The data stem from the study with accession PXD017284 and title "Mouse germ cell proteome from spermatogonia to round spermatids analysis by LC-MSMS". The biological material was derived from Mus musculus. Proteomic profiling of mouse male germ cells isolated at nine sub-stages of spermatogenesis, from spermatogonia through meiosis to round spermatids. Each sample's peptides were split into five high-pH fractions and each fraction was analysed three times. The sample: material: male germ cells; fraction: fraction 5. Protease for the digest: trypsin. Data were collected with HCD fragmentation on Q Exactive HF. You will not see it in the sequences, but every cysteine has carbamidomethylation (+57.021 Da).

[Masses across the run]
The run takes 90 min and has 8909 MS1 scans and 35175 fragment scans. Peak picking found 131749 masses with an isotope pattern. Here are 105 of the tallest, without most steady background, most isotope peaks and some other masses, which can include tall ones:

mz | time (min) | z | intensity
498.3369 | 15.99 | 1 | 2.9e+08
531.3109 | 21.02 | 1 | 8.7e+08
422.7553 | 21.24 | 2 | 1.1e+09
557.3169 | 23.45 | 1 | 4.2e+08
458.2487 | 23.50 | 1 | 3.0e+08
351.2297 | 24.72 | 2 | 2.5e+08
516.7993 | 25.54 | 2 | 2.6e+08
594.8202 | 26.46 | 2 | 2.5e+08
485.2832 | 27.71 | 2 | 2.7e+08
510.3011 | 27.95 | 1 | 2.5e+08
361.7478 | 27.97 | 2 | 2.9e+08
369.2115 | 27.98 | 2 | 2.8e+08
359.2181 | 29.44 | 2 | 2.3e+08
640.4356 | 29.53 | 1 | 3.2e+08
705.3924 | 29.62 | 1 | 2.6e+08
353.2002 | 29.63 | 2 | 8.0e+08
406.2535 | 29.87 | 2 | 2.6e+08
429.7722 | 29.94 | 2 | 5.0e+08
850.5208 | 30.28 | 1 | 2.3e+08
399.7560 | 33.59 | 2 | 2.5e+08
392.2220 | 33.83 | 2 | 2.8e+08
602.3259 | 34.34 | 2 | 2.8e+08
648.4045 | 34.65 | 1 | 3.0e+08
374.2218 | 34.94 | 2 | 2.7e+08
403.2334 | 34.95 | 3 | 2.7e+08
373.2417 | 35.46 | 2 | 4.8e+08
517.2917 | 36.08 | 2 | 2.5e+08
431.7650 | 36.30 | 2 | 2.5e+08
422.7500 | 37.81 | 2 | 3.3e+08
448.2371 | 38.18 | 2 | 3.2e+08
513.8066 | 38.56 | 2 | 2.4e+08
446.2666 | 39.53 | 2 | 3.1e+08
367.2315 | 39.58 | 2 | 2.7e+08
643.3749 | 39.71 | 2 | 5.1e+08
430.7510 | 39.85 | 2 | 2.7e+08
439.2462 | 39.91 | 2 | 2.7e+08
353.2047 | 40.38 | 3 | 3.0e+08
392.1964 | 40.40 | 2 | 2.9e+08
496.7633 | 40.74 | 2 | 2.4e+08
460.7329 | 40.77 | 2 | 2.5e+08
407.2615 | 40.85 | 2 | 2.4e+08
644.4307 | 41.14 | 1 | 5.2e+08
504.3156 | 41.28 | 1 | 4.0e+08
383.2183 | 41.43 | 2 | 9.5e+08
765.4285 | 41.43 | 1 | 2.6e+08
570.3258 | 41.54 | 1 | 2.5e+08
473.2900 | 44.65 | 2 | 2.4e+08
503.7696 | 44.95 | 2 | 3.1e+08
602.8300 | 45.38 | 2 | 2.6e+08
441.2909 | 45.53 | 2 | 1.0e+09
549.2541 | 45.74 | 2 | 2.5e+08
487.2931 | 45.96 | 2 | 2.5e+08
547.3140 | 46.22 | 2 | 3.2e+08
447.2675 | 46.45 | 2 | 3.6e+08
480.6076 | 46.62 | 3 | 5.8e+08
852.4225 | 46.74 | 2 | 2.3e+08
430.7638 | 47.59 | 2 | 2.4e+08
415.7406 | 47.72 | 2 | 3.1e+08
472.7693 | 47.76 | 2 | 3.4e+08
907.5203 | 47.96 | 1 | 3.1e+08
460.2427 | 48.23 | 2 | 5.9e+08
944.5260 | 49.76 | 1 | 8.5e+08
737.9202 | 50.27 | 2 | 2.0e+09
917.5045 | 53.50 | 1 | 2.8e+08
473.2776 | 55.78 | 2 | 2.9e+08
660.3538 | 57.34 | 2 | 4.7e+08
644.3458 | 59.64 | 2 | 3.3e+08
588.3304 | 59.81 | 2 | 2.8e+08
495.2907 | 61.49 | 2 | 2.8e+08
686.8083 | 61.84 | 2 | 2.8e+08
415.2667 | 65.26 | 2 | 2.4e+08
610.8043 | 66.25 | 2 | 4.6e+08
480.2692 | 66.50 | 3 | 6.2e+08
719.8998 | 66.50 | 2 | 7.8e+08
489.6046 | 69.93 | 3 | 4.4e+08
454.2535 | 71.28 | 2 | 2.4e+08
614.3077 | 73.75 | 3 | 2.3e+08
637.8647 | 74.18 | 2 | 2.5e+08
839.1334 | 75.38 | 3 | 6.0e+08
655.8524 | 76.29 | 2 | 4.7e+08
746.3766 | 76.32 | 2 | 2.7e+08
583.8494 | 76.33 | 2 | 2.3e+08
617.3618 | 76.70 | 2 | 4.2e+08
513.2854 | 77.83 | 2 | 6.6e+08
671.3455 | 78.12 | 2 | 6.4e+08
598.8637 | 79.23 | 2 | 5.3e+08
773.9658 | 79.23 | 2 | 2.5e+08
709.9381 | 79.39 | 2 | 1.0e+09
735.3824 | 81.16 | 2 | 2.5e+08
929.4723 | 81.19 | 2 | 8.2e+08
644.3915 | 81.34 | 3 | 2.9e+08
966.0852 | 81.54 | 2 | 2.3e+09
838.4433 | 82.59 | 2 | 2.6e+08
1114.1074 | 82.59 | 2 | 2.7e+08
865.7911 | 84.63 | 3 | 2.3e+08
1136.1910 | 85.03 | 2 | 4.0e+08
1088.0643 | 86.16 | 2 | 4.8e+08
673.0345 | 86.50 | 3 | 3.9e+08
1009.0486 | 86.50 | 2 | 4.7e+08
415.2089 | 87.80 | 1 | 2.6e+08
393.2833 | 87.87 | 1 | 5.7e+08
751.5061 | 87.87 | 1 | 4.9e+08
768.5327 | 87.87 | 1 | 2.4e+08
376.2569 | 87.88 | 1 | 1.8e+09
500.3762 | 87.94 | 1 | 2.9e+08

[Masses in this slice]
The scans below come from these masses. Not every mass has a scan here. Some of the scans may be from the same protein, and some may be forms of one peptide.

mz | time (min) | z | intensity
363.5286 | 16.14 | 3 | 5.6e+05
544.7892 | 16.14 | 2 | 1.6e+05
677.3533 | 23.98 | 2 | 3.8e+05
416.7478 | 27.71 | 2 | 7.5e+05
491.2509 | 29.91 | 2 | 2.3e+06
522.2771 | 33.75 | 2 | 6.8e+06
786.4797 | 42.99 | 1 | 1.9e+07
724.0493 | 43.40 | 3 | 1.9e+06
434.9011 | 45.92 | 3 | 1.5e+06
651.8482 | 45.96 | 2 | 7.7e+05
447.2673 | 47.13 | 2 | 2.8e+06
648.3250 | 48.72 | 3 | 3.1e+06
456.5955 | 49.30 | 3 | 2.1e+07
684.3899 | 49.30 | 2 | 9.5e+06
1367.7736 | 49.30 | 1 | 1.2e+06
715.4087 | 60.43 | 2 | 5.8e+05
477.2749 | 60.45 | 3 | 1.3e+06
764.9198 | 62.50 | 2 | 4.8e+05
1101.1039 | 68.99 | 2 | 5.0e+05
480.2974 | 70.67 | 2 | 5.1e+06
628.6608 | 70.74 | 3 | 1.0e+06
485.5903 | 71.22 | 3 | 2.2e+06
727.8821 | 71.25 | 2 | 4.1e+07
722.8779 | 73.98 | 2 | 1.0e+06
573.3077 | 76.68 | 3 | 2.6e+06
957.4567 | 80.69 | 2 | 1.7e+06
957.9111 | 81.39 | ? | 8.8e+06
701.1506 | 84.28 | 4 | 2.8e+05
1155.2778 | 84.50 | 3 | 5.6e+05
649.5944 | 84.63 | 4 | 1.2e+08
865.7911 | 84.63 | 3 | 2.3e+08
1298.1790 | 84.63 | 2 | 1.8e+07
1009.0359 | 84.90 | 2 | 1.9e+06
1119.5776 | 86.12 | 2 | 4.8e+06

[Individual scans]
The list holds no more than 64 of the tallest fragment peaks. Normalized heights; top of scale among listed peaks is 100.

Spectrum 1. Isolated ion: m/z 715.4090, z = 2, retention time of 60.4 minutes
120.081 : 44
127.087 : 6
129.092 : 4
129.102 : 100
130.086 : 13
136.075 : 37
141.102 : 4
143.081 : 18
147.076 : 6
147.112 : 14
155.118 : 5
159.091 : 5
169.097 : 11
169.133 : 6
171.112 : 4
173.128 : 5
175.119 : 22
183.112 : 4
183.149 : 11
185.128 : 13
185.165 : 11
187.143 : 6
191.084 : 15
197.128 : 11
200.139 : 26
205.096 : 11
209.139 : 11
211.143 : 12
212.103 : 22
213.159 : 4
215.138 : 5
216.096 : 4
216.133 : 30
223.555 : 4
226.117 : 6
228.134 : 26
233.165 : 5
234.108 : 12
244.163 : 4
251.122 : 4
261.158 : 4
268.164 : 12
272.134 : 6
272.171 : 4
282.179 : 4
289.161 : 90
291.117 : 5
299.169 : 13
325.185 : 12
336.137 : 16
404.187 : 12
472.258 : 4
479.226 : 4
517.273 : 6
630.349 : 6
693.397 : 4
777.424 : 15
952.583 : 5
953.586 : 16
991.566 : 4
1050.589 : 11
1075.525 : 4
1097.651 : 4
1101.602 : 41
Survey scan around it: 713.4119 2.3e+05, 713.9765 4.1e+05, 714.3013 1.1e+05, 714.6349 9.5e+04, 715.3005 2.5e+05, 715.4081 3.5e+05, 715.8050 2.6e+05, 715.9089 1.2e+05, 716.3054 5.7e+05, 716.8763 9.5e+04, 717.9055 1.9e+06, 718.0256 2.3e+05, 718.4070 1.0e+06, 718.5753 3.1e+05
Peptide: LSKPNIFILN[+0.9840]NR
Probability correct: 99%
Source protein: Mitofusin-1 (Mfn1, Q811U4)
Peak assignments: immonium F 120.081 | a2 173.128 | y1 175.119 | b2-H2O 183.112 | y2-NH3 272.134 | y2 289.161 | int PNI 325.185 | y3 404.187 | y4 517.273 | y5 630.349 | y6 777.424 | y9 1101.602

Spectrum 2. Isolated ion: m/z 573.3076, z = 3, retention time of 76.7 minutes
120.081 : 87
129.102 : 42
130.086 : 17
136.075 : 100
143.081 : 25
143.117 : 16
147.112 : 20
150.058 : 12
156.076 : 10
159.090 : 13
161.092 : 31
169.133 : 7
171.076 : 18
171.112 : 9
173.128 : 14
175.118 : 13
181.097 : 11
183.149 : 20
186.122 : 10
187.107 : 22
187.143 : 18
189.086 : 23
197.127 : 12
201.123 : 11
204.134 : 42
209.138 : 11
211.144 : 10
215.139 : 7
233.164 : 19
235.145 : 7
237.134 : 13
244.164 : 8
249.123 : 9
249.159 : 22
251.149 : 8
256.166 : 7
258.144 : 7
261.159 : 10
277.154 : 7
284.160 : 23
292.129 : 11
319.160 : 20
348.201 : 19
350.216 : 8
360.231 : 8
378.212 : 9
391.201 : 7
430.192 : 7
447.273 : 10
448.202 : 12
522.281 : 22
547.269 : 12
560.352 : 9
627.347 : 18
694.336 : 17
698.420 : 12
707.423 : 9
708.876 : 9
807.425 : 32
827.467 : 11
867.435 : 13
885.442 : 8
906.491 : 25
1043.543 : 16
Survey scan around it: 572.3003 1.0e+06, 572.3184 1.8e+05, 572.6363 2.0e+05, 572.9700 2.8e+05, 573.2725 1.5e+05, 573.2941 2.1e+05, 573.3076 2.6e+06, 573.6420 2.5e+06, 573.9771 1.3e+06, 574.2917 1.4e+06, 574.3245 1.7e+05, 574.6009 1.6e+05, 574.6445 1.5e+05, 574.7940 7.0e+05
Peptide: STLYPLHVLFVEDGK
Probability correct: 99%
Source protein: AP-1 complex subunit beta-1 (Ap1b1, O35643)
Peak assignments: immonium F 120.081 | y1-H2O 129.102 | y1-NH3 130.086 | immonium Y 136.075 | y1 147.112 | a2 161.092 | b2-H2O 171.076 | int PL-CO 183.149 | y2-H2O 186.122 | y2-NH3 187.107 | int TL-CO 187.143 | b2 189.086 | int TL-H2O 197.127 | y2 204.134 | int HV-CO 209.138 | int PL 211.144 | int TL 215.139 | int LF-CO 233.164 | int HV 237.134 | int LY-CO 249.159 | int LH 251.149 | int LF 261.159 | int LY 277.154 | b3-H2O 284.160 | y3 319.160 | int PLH 348.201 | int LHV 350.216 | y4-H2O 430.192 | int PLHV 447.273 | y4 448.202 | y9++ 522.281 | y5 547.269 | int PLHVL 560.352 | y11++ 627.347 | y6 694.336 | int PLHVLF 707.423 | y12++ 708.876 | y7 807.425 | y8 906.491 | y9 1043.543

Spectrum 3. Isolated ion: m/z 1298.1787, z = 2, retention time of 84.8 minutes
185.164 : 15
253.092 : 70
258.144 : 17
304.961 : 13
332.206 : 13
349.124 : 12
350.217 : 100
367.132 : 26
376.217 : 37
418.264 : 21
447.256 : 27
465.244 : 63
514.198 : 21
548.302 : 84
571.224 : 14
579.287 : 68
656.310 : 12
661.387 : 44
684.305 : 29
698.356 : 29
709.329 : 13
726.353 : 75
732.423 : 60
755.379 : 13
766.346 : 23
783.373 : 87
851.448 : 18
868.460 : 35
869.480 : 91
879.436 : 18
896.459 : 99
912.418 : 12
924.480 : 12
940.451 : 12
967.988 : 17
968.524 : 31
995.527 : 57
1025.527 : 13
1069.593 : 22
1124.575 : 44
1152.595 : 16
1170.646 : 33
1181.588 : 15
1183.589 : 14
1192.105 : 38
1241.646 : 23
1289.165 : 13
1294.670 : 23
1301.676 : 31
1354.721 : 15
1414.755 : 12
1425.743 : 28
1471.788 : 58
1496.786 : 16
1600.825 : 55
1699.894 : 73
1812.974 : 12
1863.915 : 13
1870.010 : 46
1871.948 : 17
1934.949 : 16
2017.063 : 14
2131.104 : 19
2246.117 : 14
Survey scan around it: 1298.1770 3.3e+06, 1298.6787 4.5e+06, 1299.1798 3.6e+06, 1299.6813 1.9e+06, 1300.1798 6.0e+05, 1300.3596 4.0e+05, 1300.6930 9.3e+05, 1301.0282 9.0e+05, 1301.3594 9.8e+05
Peptide: VIHDNFGIVEGLMTTVHAITATQK
Probability correct: 99%
Source protein: Glyceraldehyde-3-phosphate dehydrogenase (Gapdh, P16858)
Peak assignments: a2 185.164 | int HD 253.092 | y2-NH3 258.144 | b3-H2O 332.206 | b3 350.217 | int HDN 367.132 | y3 376.217 | y4 447.256 | b4 465.244 | int HDNF 514.198 | y5 548.302 | b5 579.287 | y6 661.387 | a6 698.356 | b6-NH3 709.329 | b6 726.353 | y7 732.423 | b14-NH3++ 755.379 | b7-NH3 766.346 | b7 783.373 | a8 868.460 | y8 869.480 | b8-NH3 879.436 | b8 896.459 | b18++ 967.988 | b9 995.527 | y10 1069.593 | b10 1124.575 | b22-NH3++ 1152.595 | y11 1170.646 | b11 1181.588 | y22-NH3++ 1183.589 | y22++ 1192.105 | parent-H2O++ 1289.165 | b12 1294.670 | y12 1301.676 | y13 1414.755 | y14 1471.788 | y15 1600.825 | y16 1699.894 | y17 1812.974 | b17 1863.915 | y18 1870.010 | b18 1934.949 | y19 2017.063 | y20 2131.104 | y21 2246.117

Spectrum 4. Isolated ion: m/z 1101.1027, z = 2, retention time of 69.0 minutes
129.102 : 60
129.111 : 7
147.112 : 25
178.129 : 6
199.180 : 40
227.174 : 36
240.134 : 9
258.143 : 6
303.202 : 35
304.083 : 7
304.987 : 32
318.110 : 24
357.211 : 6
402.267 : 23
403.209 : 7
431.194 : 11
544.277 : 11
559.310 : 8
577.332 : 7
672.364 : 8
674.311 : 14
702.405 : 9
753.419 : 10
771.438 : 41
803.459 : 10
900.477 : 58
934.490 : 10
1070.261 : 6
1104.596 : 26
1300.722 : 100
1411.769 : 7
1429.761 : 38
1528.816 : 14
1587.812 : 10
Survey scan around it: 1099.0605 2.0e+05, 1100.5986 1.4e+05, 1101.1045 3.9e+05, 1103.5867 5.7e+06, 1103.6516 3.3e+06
Peptide: IIMGEKVEPVGLMTGSGVVGVK isolated at M+1
Probability correct: 99%
Source protein: Multifunctional protein CAD (Cad, B2RQC6)
Peak assignments: y1-H2O 129.102 | y1 147.112 | a2 199.180 | b2 227.174 | int EK-H2O 240.134 | int EK 258.143 | y3 303.202 | int MGE 318.110 | int EKV 357.211 | y4 402.267 | int IMGE 431.194 | b5 544.277 | b6 672.364 | y8 702.405 | b7-H2O 753.419 | b7 771.438 | y9 803.459 | b8 900.477 | y10 934.490 | y12 1104.596 | y14 1300.722 | y15-H2O 1411.769 | y15 1429.761 | y16 1528.816

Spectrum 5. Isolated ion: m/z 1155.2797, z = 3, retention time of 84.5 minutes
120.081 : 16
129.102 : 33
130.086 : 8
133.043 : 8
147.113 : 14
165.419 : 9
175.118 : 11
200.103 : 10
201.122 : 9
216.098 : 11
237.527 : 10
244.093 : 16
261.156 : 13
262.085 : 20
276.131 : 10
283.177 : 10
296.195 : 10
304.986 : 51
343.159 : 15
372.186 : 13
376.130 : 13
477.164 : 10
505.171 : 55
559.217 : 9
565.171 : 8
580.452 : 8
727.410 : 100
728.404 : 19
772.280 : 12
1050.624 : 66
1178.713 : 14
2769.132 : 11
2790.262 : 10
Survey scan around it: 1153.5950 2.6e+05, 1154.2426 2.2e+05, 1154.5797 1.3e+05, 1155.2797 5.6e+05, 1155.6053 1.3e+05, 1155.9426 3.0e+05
Peptide: CTNEVNASILQSQQEIIENLKPLLPAGIQNK isolated at M+1
Probability correct: 85%
Source protein: Mitofusin-1 (Mfn1, Q811U4)
Peak assignments: y1-H2O 129.102 | y1-NH3 130.086 | a1 133.043 | y1 147.113 | int SI 201.122 | int TN 216.098 | int NE 244.093 | y2 261.156 | b2 262.085 | int NEV 343.159 | y3-NH3 372.186 | b3 376.130 | b4 505.171 | y7 727.410 | y10 1050.624

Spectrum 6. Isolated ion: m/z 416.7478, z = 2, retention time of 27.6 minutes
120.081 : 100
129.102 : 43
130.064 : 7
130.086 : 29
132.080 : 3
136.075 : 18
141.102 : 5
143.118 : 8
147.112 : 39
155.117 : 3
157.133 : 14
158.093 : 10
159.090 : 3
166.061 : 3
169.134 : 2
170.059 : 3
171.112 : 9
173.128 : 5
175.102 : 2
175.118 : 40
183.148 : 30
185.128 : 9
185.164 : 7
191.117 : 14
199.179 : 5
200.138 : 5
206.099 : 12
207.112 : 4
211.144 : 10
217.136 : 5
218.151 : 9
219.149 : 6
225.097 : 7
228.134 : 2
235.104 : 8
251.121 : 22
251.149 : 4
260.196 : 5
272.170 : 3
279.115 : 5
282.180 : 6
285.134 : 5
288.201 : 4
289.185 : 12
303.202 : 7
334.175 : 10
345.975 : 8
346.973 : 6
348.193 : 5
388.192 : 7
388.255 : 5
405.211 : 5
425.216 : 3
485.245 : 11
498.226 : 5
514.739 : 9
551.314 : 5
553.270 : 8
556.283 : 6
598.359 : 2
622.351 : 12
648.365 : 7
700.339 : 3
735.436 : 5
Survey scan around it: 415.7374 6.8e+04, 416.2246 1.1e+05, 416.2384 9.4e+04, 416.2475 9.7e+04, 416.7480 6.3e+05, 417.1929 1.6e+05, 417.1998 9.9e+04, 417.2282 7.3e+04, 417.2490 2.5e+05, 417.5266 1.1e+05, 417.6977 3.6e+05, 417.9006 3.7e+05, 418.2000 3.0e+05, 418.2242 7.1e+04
Peptide: PLAYVAAK
Probability correct: 99%
Source protein: Multifunctional protein CAD (Cad, B2RQC6)
Peak assignments: y1-H2O 129.102 | y1-NH3 130.086 | immonium Y 136.075 | y1 147.112 | a2 183.148 | y2-H2O 200.138 | b2 211.144 | y2 218.151 | b3 282.180 | y3 289.185 | int AYV 334.175 | y4 388.255 | int AYVA 405.211 | y5 551.314 | y6 622.351 | y7 735.436

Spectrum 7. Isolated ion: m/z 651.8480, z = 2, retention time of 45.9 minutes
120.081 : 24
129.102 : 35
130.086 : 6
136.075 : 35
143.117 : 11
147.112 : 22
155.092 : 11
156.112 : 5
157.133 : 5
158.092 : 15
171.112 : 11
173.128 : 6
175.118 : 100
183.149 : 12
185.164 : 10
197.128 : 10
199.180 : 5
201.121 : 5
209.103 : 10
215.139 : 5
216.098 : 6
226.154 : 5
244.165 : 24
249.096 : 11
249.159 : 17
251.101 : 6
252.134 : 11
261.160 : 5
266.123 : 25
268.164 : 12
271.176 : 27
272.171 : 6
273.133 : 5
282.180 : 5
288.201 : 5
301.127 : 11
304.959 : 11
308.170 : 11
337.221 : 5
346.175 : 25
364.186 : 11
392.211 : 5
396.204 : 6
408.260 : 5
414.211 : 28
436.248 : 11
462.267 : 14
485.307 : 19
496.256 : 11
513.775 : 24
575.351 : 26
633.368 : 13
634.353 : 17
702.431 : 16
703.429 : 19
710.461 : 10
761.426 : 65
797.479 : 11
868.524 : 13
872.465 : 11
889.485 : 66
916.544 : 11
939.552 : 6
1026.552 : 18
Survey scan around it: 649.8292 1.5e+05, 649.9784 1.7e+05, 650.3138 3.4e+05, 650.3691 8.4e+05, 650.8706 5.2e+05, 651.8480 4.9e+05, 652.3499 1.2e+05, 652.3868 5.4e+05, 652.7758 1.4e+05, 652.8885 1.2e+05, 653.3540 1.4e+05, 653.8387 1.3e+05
Peptide: LYHQWLSTVR
Probability correct: 99%
Source protein: DENN domain-containing protein 1A (Dennd1a, Q8K382)
Peak assignments: immonium Y 136.075 | y1-NH3 158.092 | int LS-CO 173.128 | y1 175.118 | int LS 201.121 | a2 249.159 | int HQ 266.123 | int YH-CO 273.133 | int YH 301.127 | b3-H2O 396.204 | b3 414.211 | y4 462.267 | y8++ 513.775 | y5 575.351 | y6 761.426 | y7-NH3 872.465 | y7 889.485 | y8 1026.552

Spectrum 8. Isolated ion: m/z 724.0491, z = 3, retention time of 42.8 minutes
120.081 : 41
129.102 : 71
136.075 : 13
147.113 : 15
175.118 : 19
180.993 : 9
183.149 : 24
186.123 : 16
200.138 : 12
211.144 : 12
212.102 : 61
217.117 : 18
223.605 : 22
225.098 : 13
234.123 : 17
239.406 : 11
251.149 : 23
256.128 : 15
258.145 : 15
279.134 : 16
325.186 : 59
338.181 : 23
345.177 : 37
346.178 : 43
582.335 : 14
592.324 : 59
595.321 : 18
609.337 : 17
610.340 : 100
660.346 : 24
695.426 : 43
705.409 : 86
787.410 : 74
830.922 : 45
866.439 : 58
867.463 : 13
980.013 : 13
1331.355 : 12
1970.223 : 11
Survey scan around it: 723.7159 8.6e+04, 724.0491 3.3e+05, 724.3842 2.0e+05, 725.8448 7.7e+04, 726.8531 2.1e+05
Peptide: no peptide assigned

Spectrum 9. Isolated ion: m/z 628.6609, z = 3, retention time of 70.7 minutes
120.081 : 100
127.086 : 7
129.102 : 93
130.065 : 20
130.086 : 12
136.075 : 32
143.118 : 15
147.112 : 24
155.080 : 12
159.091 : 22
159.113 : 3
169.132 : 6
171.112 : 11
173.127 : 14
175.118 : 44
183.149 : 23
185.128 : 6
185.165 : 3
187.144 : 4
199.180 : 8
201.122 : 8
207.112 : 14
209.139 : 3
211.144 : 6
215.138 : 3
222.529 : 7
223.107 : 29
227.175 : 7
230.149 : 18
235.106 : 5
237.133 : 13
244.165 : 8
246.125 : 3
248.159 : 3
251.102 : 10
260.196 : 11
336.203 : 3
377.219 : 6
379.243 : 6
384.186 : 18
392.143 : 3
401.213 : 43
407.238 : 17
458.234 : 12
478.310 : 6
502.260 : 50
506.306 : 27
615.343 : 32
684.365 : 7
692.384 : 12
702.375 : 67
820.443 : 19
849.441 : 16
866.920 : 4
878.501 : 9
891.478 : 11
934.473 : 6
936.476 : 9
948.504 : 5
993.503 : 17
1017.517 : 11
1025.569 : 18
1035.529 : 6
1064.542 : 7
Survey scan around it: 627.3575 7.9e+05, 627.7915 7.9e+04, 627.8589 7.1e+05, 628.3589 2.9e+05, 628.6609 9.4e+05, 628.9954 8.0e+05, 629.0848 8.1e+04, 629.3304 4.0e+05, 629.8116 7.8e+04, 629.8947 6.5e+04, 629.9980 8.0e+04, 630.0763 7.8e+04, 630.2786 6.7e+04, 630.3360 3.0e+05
Peptide: GLVHVWQAGSFSLTPER
Probability correct: 99%
Source protein: Alsin (Als2, Q920R0)
Peak assignments: immonium F 120.081 | a2 143.118 | immonium W 159.091 | b2 171.112 | int SL-CO 173.127 | y1 175.118 | int LT-CO 187.144 | int SL 201.122 | int SF-CO 207.112 | int VH-CO 209.139 | int LT 215.138 | int SF 235.106 | int VH 237.133 | int VHV 336.203 | a4 379.243 | y3-NH3 384.186 | y3 401.213 | b4 407.238 | a5 478.310 | y4 502.260 | b5 506.306 | y5 615.343 | y6-H2O 684.365 | b6 692.384 | y6 702.375 | b7 820.443 | y7 849.441 | b8 891.478 | y8 936.476 | b9 948.504 | y9 993.503 | b10-H2O 1017.517 | b10 1035.529 | y10 1064.542

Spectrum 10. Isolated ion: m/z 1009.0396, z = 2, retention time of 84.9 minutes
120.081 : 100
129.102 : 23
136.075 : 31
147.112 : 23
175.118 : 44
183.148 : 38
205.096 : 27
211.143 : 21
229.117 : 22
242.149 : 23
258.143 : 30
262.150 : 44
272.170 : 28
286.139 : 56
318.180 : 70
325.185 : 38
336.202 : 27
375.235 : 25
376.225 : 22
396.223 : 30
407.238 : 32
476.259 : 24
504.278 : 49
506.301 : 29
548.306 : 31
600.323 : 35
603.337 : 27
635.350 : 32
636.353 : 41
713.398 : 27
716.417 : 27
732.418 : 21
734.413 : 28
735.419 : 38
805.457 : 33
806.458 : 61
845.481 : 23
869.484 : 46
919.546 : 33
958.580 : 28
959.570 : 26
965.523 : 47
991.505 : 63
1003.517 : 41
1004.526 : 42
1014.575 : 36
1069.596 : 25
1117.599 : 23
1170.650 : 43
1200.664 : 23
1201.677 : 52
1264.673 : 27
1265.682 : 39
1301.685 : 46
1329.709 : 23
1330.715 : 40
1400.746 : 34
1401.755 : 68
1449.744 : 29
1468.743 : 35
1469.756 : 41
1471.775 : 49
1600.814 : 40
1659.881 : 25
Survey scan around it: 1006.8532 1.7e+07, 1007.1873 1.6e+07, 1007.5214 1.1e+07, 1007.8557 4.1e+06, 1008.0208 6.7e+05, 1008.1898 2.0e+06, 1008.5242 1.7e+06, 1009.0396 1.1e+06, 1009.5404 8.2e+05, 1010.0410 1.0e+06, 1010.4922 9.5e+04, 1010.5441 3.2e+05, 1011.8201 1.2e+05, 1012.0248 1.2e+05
Against scan 3, this peptide measures about 578.28 Da lighter. The peaks in common include that scan's y5, y7, y8, y10, y11, y12, y14 and y15. Moved by the same mass: that scan's b7 to 205.096 (b2 here), b8 to 318.180 (b3 here).
Peptide: FGIVEGLMTTVHAITATQK
Probability correct: 99%
Source protein: Glyceraldehyde-3-phosphate dehydrogenase (Gapdh, P16858)
Peak assignments: immonium F 120.081 | y1-H2O 129.102 | y1 147.112 | b2 205.096 | y2-NH3 258.143 | int VEG 286.139 | b3 318.180 | y3 376.225 | y9-NH3++ 476.259 | y5 548.306 | y7 732.418 | y8 869.484 | y10 1069.596 | y11 1170.650 | y12 1301.685 | b14 1469.756 | y14 1471.775 | y15 1600.814

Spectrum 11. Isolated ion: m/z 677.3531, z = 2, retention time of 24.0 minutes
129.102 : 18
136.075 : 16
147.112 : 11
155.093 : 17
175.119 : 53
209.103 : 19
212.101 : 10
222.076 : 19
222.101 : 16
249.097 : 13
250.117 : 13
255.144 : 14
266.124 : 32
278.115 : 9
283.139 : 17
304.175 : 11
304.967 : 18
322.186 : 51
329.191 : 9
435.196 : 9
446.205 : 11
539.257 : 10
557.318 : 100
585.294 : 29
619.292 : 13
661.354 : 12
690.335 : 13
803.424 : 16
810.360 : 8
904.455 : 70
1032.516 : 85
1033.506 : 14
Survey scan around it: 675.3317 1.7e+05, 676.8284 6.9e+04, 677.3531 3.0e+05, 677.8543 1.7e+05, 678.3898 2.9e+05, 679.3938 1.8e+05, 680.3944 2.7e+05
Peptide: IAHQTIANMQAR
Probability correct: 99%
Source protein: Centrosomal protein of 290 kDa (Cep290, Q6A078)
Peak assignments: y1 175.119 | int AH 209.103 | int HQ 266.124 | b3-H2O 304.175 | b3 322.186 | y10++ 585.294 | y5 619.292 | y6 690.335 | y7 803.424 | y8 904.455 | y9 1032.516

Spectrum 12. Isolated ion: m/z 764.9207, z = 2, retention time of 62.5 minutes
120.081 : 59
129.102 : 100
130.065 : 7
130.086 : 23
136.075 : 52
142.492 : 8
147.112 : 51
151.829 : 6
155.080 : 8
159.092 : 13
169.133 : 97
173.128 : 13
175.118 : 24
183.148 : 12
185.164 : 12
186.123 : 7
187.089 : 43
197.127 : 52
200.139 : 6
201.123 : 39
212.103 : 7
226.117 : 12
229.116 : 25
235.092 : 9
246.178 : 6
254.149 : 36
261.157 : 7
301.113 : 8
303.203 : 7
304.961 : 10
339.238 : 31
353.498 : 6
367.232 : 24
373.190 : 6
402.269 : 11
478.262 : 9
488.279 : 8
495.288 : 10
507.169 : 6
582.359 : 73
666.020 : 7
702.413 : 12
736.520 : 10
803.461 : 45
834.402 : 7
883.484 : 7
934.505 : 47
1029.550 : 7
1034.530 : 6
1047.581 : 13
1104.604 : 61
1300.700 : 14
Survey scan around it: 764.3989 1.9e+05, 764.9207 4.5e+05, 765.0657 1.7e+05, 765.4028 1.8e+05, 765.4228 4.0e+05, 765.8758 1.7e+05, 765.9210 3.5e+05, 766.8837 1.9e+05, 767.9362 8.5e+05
Peptide: VEPVGLMTGSGVVGVK
Probability correct: 99%
Source protein: Multifunctional protein CAD (Cad, B2RQC6)
Peak assignments: y1-H2O 129.102 | y1-NH3 130.086 | y1 147.112 | a2 201.123 | b2 229.116 | y2 246.178 | int PVG 254.149 | y3 303.203 | int PVGL 367.232 | y4 402.269 | y8 702.413 | y9 803.461 | y10 934.505 | y11 1047.581 | y12 1104.604

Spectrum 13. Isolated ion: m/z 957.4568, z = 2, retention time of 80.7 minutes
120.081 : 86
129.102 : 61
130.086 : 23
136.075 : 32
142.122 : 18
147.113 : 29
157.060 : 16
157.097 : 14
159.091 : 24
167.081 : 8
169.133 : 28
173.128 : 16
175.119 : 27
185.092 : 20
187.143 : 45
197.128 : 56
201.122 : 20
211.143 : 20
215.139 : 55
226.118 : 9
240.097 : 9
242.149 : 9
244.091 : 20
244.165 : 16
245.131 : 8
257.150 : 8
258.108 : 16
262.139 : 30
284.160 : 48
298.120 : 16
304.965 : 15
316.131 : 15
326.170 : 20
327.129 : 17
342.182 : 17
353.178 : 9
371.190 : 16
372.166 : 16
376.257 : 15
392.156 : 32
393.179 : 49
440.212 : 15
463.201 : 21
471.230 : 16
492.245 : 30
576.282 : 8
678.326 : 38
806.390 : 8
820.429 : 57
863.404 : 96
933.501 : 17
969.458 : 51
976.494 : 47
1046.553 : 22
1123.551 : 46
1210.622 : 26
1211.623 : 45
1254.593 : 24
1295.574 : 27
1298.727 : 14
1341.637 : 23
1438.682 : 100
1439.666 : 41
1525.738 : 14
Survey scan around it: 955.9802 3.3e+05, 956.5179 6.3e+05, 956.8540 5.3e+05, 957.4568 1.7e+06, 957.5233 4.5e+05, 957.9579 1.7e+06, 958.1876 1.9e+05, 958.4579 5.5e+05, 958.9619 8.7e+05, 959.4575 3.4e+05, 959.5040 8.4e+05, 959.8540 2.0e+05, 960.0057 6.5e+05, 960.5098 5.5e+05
Peptide: LTSSSPSMFIGQWVMDK
Probability correct: 99%
Source protein: Alsin (Als2, Q920R0)
Peak assignments: immonium F 120.081 | y1-H2O 129.102 | y1-NH3 130.086 | y1 147.113 | int SP-CO 157.097 | immonium W 159.091 | int SP-H2O 167.081 | int SP 185.092 | a2 187.143 | b2-H2O 197.128 | b2 215.139 | y2 262.139 | b3-H2O 284.160 | int PSM-H2O 298.120 | int PSM 316.131 | b4-H2O 371.190 | int GQW 372.166 | y3 393.179 | int PSMF 463.201 | y4 492.245 | int PSMFI 576.282 | y5 678.326 | y6 806.390 | y7 863.404 | y8 976.494 | y9 1123.551 | y10 1254.593 | y11 1341.637 | y12 1438.682 | y13 1525.738

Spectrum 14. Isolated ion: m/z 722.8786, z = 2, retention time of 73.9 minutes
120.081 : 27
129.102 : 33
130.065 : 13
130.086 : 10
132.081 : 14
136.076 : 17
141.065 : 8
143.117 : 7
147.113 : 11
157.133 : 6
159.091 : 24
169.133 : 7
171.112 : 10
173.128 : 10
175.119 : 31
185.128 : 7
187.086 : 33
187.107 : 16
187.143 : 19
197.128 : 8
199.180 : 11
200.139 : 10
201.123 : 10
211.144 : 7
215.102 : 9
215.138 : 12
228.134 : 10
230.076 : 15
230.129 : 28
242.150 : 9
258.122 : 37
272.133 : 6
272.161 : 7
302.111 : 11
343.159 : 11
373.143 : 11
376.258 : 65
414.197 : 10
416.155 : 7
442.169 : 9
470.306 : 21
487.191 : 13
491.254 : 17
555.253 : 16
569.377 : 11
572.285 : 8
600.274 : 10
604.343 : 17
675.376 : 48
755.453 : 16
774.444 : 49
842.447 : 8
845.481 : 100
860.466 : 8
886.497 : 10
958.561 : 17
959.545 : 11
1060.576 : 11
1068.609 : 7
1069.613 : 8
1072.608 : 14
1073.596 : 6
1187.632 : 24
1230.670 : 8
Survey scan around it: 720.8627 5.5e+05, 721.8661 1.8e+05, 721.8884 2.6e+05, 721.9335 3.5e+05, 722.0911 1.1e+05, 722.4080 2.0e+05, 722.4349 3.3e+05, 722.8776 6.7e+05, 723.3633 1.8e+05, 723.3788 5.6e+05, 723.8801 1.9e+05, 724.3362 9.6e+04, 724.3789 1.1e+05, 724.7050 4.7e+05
Peptide: AWDNIAVALTTNR
Probability correct: 99%
Source protein: Alsin (Als2, Q920R0)
Peak assignments: int AV-CO 143.117 | int IA-CO 157.133 | immonium W 159.091 | int AV 171.112 | y1 175.119 | int IA 185.128 | int LT-CO 187.143 | int LT-H2O 197.128 | int NI-CO 200.139 | int LT 215.138 | int NI 228.134 | int DN 230.076 | a2 230.129 | int AVA 242.150 | b2 258.122 | y2-NH3 272.133 | int WD 302.111 | int DNI 343.159 | int DNIA 414.197 | int WDN 416.155 | b4 487.191 | y4 491.254 | b5 600.274 | y5 604.343 | y6 675.376 | y7 774.444 | y8 845.481 | y9 958.561 | y10 1072.608 | y11 1187.632

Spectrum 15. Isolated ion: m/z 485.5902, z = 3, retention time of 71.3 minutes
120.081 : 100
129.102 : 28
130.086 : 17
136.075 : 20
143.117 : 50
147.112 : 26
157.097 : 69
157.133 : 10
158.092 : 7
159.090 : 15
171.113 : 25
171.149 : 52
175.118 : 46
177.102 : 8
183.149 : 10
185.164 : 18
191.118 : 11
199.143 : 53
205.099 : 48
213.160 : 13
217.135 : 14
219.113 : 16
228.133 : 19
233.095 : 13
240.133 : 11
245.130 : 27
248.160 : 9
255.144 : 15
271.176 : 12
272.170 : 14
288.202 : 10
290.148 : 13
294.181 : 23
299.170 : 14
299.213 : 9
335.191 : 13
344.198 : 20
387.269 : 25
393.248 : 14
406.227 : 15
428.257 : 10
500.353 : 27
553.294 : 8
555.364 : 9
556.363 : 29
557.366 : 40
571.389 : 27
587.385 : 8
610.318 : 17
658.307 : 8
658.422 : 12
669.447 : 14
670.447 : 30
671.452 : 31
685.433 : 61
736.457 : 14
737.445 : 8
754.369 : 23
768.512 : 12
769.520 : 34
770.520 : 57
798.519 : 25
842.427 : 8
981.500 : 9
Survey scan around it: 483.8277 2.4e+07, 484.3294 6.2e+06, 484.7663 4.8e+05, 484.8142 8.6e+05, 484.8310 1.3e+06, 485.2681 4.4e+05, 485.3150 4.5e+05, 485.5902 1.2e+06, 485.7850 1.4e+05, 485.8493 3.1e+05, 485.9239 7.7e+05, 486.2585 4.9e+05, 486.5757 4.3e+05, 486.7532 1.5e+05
Peptide: AAFALGGLGSGFASTK
Probability correct: 99%
Source protein: Multifunctional protein CAD (Cad, B2RQC6)
Peak assignments: immonium F 120.081 | y1-H2O 129.102 | y1-NH3 130.086 | y1 147.112 | y2 248.160 | b3 290.148 | y3 335.191 | y4 406.227 | y5 553.294 | y6 610.318 | y8 754.369 | y11 981.500

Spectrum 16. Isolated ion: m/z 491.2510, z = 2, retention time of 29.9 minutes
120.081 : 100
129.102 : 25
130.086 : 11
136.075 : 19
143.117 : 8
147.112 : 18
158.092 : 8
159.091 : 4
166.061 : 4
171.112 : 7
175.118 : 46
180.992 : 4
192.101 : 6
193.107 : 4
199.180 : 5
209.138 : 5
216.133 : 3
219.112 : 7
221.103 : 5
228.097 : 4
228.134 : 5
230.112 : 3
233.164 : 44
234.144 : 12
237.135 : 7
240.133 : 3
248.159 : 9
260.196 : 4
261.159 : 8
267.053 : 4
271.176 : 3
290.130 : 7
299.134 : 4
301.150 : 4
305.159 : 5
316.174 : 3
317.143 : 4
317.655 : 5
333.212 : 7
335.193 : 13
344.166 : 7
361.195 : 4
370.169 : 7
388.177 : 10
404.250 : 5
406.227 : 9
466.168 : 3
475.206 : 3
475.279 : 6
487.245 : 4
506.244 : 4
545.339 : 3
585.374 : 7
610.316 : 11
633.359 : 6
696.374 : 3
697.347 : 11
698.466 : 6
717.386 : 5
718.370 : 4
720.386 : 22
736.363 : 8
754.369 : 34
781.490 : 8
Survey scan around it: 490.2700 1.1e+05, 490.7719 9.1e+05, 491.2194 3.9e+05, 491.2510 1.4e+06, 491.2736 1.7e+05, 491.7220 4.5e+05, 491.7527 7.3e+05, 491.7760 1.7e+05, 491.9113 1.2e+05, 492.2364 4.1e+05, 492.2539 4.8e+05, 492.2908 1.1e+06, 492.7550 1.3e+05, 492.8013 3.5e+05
Against scan 15, the neutral mass is about 473.26 Da lighter. Shared peaks include scan 15's y1, y2, y3, y4, y6 and y8.
Peptide: GGLGSGFASTK
Probability correct: 99%
Source protein: Multifunctional protein CAD (Cad, B2RQC6)
Peak assignments: immonium F 120.081 | y1-H2O 129.102 | y1-NH3 130.086 | y1 147.112 | b3 228.134 | y2 248.159 | y3 335.193 | y4 406.227 | y6 610.316 | y7 697.347 | y8-H2O 736.363 | y8 754.369

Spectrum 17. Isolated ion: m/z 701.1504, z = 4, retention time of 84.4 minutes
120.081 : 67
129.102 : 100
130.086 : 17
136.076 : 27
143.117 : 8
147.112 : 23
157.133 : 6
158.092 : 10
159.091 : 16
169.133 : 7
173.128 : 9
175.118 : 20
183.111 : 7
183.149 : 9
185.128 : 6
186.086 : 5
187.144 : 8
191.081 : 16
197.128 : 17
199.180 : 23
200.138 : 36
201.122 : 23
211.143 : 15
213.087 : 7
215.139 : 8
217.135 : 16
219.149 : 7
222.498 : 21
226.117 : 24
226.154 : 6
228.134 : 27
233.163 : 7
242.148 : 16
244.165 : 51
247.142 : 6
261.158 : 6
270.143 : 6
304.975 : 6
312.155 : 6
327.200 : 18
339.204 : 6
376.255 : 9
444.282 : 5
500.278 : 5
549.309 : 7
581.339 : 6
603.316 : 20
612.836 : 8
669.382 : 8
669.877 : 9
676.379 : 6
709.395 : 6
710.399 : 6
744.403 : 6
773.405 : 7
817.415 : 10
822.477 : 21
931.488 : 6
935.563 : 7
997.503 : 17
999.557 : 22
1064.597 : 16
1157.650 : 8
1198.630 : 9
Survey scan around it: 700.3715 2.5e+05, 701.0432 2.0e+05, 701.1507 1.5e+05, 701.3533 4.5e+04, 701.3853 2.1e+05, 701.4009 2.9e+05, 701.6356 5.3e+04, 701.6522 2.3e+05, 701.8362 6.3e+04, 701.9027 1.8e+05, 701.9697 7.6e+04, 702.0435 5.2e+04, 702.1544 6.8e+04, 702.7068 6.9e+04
Peptide: VKEERPLFPQILSSIELLQHSLPK
Probability correct: 99%
Source protein: RAF proto-oncogene serine/threonine-protein kinase (Raf1, Q99N57)
Peak assignments: immonium F 120.081 | y1-H2O 129.102 | y1-NH3 130.086 | y1 147.112 | b2-NH3 211.143 | y2-H2O 226.154 | y2 244.165 | b6+++ 247.142 | b3-H2O 339.204 | y4 444.282 | b8++ 500.278 | y5 581.339 | b10++ 612.836 | b11++ 669.382 | b11++ 13C 669.877 | y12++ 676.379 | y6 709.395 | y7 822.477 | y8 935.563 | b8 999.557 | y9 1064.597

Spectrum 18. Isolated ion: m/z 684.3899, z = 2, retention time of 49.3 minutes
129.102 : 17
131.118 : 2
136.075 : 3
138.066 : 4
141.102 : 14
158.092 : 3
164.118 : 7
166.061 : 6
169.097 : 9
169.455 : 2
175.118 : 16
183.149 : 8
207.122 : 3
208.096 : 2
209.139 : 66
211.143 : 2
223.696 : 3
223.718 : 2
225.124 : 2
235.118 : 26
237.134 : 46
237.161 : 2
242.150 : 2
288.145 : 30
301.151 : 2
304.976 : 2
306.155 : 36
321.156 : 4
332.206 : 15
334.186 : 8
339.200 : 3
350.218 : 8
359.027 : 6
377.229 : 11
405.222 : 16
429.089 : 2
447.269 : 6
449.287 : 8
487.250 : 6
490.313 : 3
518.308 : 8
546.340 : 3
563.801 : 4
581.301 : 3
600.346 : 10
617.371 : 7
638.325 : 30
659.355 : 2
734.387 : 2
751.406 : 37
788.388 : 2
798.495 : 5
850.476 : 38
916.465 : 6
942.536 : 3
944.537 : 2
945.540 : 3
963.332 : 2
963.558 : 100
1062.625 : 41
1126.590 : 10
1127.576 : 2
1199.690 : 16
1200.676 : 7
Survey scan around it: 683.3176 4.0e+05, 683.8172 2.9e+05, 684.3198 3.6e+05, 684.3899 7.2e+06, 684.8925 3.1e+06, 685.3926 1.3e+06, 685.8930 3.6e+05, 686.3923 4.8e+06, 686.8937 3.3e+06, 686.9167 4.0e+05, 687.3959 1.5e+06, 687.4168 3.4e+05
Peptide: APHVLVLGSGVYR
Probability correct: 99%
Source protein: Multifunctional protein CAD (Cad, B2RQC6)
Peak assignments: immonium Y 136.075 | a2 141.102 | y1-NH3 158.092 | b2 169.097 | y1 175.118 | int PH-CO 207.122 | int HV-CO 209.139 | int PH 235.118 | int HV 237.134 | b3-H2O 288.145 | int GSGV 301.151 | b3 306.155 | y2-NH3 321.156 | int PHV 334.186 | int HVL 350.218 | a4 377.229 | b4 405.222 | int PHVL 447.269 | int HVLV 449.287 | a5 490.313 | b5 518.308 | int PHVLV 546.340 | y5 581.301 | y11++ 600.346 | b6 617.371 | y6 638.325 | y7-NH3 734.387 | y7 751.406 | y8 850.476 | y9-H2O 945.540 | y9 963.558 | y10 1062.625 | y11 1199.690

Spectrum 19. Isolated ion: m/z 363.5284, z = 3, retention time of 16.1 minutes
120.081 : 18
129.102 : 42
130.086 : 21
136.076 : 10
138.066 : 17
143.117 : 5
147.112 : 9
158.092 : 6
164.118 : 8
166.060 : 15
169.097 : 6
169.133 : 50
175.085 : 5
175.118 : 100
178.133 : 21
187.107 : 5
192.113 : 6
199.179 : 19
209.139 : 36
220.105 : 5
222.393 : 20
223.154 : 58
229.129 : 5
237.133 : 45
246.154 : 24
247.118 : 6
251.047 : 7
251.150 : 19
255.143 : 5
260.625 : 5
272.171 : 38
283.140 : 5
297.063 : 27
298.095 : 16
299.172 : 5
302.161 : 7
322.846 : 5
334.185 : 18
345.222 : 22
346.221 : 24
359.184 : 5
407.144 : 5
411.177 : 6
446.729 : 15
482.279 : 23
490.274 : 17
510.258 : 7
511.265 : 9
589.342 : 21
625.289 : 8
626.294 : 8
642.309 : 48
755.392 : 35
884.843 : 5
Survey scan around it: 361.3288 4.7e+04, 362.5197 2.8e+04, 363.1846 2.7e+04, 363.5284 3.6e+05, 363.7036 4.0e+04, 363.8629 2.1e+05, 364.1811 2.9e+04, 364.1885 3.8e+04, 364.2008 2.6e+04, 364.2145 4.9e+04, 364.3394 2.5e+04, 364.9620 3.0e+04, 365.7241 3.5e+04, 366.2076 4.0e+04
Peptide: PVHICHVAR
Probability correct: 99%
Source protein: Multifunctional protein CAD (Cad, B2RQC6)
Peak assignments: y1-NH3 158.092 | a2 169.133 | y1 175.118 | y2-NH3 229.129 | y2 246.154 | b3 334.185 | y3 345.222 | int HIC 411.177 | y7++ 446.729 | y4 482.279 | y5-NH3 625.289 | y5 642.309 | y6 755.392

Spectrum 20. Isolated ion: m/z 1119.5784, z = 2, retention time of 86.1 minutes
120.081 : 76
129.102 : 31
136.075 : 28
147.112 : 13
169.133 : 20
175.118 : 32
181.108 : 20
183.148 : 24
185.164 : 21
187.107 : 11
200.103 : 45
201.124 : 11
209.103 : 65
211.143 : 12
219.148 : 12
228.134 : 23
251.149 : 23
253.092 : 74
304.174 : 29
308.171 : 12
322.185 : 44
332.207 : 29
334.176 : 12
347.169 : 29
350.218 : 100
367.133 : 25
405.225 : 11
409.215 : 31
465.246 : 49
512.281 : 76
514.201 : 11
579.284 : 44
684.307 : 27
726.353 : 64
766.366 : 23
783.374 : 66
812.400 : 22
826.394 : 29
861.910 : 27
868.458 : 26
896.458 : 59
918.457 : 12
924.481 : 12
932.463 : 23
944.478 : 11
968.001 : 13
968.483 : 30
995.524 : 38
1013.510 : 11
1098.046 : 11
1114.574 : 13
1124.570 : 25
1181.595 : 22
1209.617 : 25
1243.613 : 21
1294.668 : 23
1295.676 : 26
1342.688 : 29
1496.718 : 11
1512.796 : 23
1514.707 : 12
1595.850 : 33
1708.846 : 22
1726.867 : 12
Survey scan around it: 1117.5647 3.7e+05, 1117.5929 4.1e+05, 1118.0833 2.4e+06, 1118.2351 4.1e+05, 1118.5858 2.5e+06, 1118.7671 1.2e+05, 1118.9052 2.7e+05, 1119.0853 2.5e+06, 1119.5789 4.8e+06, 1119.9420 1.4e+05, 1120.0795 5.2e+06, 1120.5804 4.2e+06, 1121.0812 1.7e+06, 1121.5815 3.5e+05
Compared with scan 3, the neutral mass is about 357.20 Da lighter. The peaks in common include that scan's b6, b7, b8, b9, b10, b11, b12 and b18++. Shifted by that mass: that scan's y8 to 512.281 (y5 here), y12 to 944.478 (y9 here), y14 to 1114.574 (y11 here), y15 to 1243.613 (y12 here), y16 to 1342.688 (y13 here).
Peptide: VIHDNFGIVEGLMTTVHAITA
Probability correct: 99%
Source protein: Glyceraldehyde-3-phosphate dehydrogenase (Gapdh, P16858)
Peak assignments: immonium F 120.081 | int HA-CO 181.108 | a2 185.164 | int TV 201.124 | int HA 209.103 | int IH 251.149 | int HD 253.092 | int VHA 308.171 | int HAI 322.185 | b3-H2O 332.207 | b3 350.218 | int HDN 367.133 | int TVHA 409.215 | b4 465.246 | y5 512.281 | int HDNF 514.201 | b5 579.284 | b6 726.353 | b7 783.374 | a8 868.458 | b8 896.458 | b17++ 932.463 | y9 944.478 | b18++ 968.001 | b9 995.524 | y19++ 1013.510 | y11 1114.574 | b10 1124.570 | b11 1181.595 | y12 1243.613 | b12 1294.668 | b12 13C 1295.676 | y13 1342.688 | y15 1512.796 | b16-H2O 1708.846 | b16 1726.867

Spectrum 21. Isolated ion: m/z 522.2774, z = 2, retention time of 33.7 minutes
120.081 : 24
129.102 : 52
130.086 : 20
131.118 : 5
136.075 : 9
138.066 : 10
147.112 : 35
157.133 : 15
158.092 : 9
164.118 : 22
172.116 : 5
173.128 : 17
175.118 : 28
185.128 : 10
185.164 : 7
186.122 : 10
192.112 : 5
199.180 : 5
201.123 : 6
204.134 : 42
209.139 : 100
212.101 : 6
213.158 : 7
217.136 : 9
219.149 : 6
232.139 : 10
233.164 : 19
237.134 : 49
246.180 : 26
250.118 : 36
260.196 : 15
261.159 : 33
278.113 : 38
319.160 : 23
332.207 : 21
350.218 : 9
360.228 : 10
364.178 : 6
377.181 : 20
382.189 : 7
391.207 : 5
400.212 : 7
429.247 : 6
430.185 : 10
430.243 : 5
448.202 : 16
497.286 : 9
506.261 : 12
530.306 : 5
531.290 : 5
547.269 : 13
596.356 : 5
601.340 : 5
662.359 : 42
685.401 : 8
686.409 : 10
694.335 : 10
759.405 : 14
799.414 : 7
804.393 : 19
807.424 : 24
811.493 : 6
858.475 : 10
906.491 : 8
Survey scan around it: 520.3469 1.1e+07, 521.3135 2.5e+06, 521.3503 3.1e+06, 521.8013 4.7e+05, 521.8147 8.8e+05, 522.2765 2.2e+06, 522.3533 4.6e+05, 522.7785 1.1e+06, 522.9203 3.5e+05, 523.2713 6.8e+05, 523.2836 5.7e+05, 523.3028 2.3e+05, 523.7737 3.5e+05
Against scan 2, the neutral mass is about 674.36 Da lighter. The peaks in common include that scan's y1, y2, y3, y4, y5, y6, y7 and y8.
Peptide: HVLFVEDGK
Probability correct: 99%
Source protein: AP-1 complex subunit beta-1 (Ap1b1, O35643)
Peak assignments: immonium F 120.081 | y1-H2O 129.102 | y1-NH3 130.086 | y1 147.112 | y2-H2O 186.122 | y2 204.134 | a2 209.139 | b2 237.134 | y3 319.160 | b3-H2O 332.207 | b3 350.218 | int VLF 360.228 | y4 448.202 | b4 497.286 | y5 547.269 | b5 596.356 | y6 694.335 | y7 807.424 | y8 906.491

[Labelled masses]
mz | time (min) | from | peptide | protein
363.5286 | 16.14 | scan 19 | PVHICHVAR | Cad
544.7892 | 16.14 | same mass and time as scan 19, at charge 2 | PVHICHVAR | Cad
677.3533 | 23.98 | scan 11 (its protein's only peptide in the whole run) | IAHQTIANMQAR | Cep290 (rests on one peptide)
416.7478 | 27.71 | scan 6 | PLAYVAAK | Cad
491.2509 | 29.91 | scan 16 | GGLGSGFASTK | Cad
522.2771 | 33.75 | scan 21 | HVLFVEDGK | Ap1b1
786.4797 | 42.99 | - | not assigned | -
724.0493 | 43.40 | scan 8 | not assigned | -
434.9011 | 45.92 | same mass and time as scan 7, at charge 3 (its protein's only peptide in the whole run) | LYHQWLSTVR | Dennd1a (rests on one peptide)
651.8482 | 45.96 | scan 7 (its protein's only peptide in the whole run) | LYHQWLSTVR | Dennd1a (rests on one peptide)
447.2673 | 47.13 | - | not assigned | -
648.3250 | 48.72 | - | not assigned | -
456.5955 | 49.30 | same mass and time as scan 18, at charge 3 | APHVLVLGSGVYR | Cad
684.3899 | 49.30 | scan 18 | APHVLVLGSGVYR | Cad
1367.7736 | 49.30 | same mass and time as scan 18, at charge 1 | APHVLVLGSGVYR | Cad
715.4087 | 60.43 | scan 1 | LSKPNIFILN[+0.9840]NR | Mfn1
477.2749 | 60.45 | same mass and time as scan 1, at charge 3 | LSKPNIFILN[+0.9840]NR | Mfn1
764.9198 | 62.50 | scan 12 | VEPVGLMTGSGVVGVK | Cad
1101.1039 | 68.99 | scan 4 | IIMGEKVEPVGLMTGSGVVGVK isolated at M+1 | Cad
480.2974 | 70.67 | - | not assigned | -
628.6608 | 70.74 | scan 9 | GLVHVWQAGSFSLTPER | Als2
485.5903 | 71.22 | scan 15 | AAFALGGLGSGFASTK | Cad
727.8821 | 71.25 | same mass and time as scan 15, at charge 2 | AAFALGGLGSGFASTK | Cad
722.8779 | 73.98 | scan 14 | AWDNIAVALTTNR | Als2
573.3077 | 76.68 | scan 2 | STLYPLHVLFVEDGK | Ap1b1
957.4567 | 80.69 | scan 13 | LTSSSPSMFIGQWVMDK | Als2
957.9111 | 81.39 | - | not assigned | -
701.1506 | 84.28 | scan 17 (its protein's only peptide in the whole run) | VKEERPLFPQILSSIELLQHSLPK | Raf1 (rests on one peptide)
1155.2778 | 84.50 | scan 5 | CTNEVNASILQSQQEIIENLKPLLPAGIQNK isolated at M+1 | Mfn1
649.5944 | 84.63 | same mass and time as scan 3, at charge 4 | VIHDNFGIVEGLMTTVHAITATQK | Gapdh
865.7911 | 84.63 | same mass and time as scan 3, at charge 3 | VIHDNFGIVEGLMTTVHAITATQK | Gapdh
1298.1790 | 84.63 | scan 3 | VIHDNFGIVEGLMTTVHAITATQK | Gapdh
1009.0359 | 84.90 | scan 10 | FGIVEGLMTTVHAITATQK | Gapdh
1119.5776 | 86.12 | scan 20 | VIHDNFGIVEGLMTTVHAITA | Gapdh

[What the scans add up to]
- Scans 1 and 5: 2 peptides of Mitofusin-1 (Mfn1, Q811U4). These scans cover residues 227-238 and 461-491 of its 741 residues.
- Scans 2 and 21: 2 peptides of AP-1 complex subunit beta-1 (Ap1b1, O35643). These scans cover residues 823-837 of its 943 residues.
- Scans 3, 10 and 20: 3 peptides of Glyceraldehyde-3-phosphate dehydrogenase (Gapdh, P16858). These scans cover residues 161-184 of its 333 residues.
- Scans 4, 6, 12, 15, 16, 18 and 19: 7 peptides of Multifunctional protein CAD (Cad, B2RQC6). These scans cover residues 556-571, 701-708, 932-944, 1241-1262 and 1609-1617 of its 2225 residues.
- Scans 9, 13 and 14: 3 peptides of Alsin (Als2, Q920R0). These scans cover residues 18-34, 1137-1153 and 1311-1323 of its 1651 residues.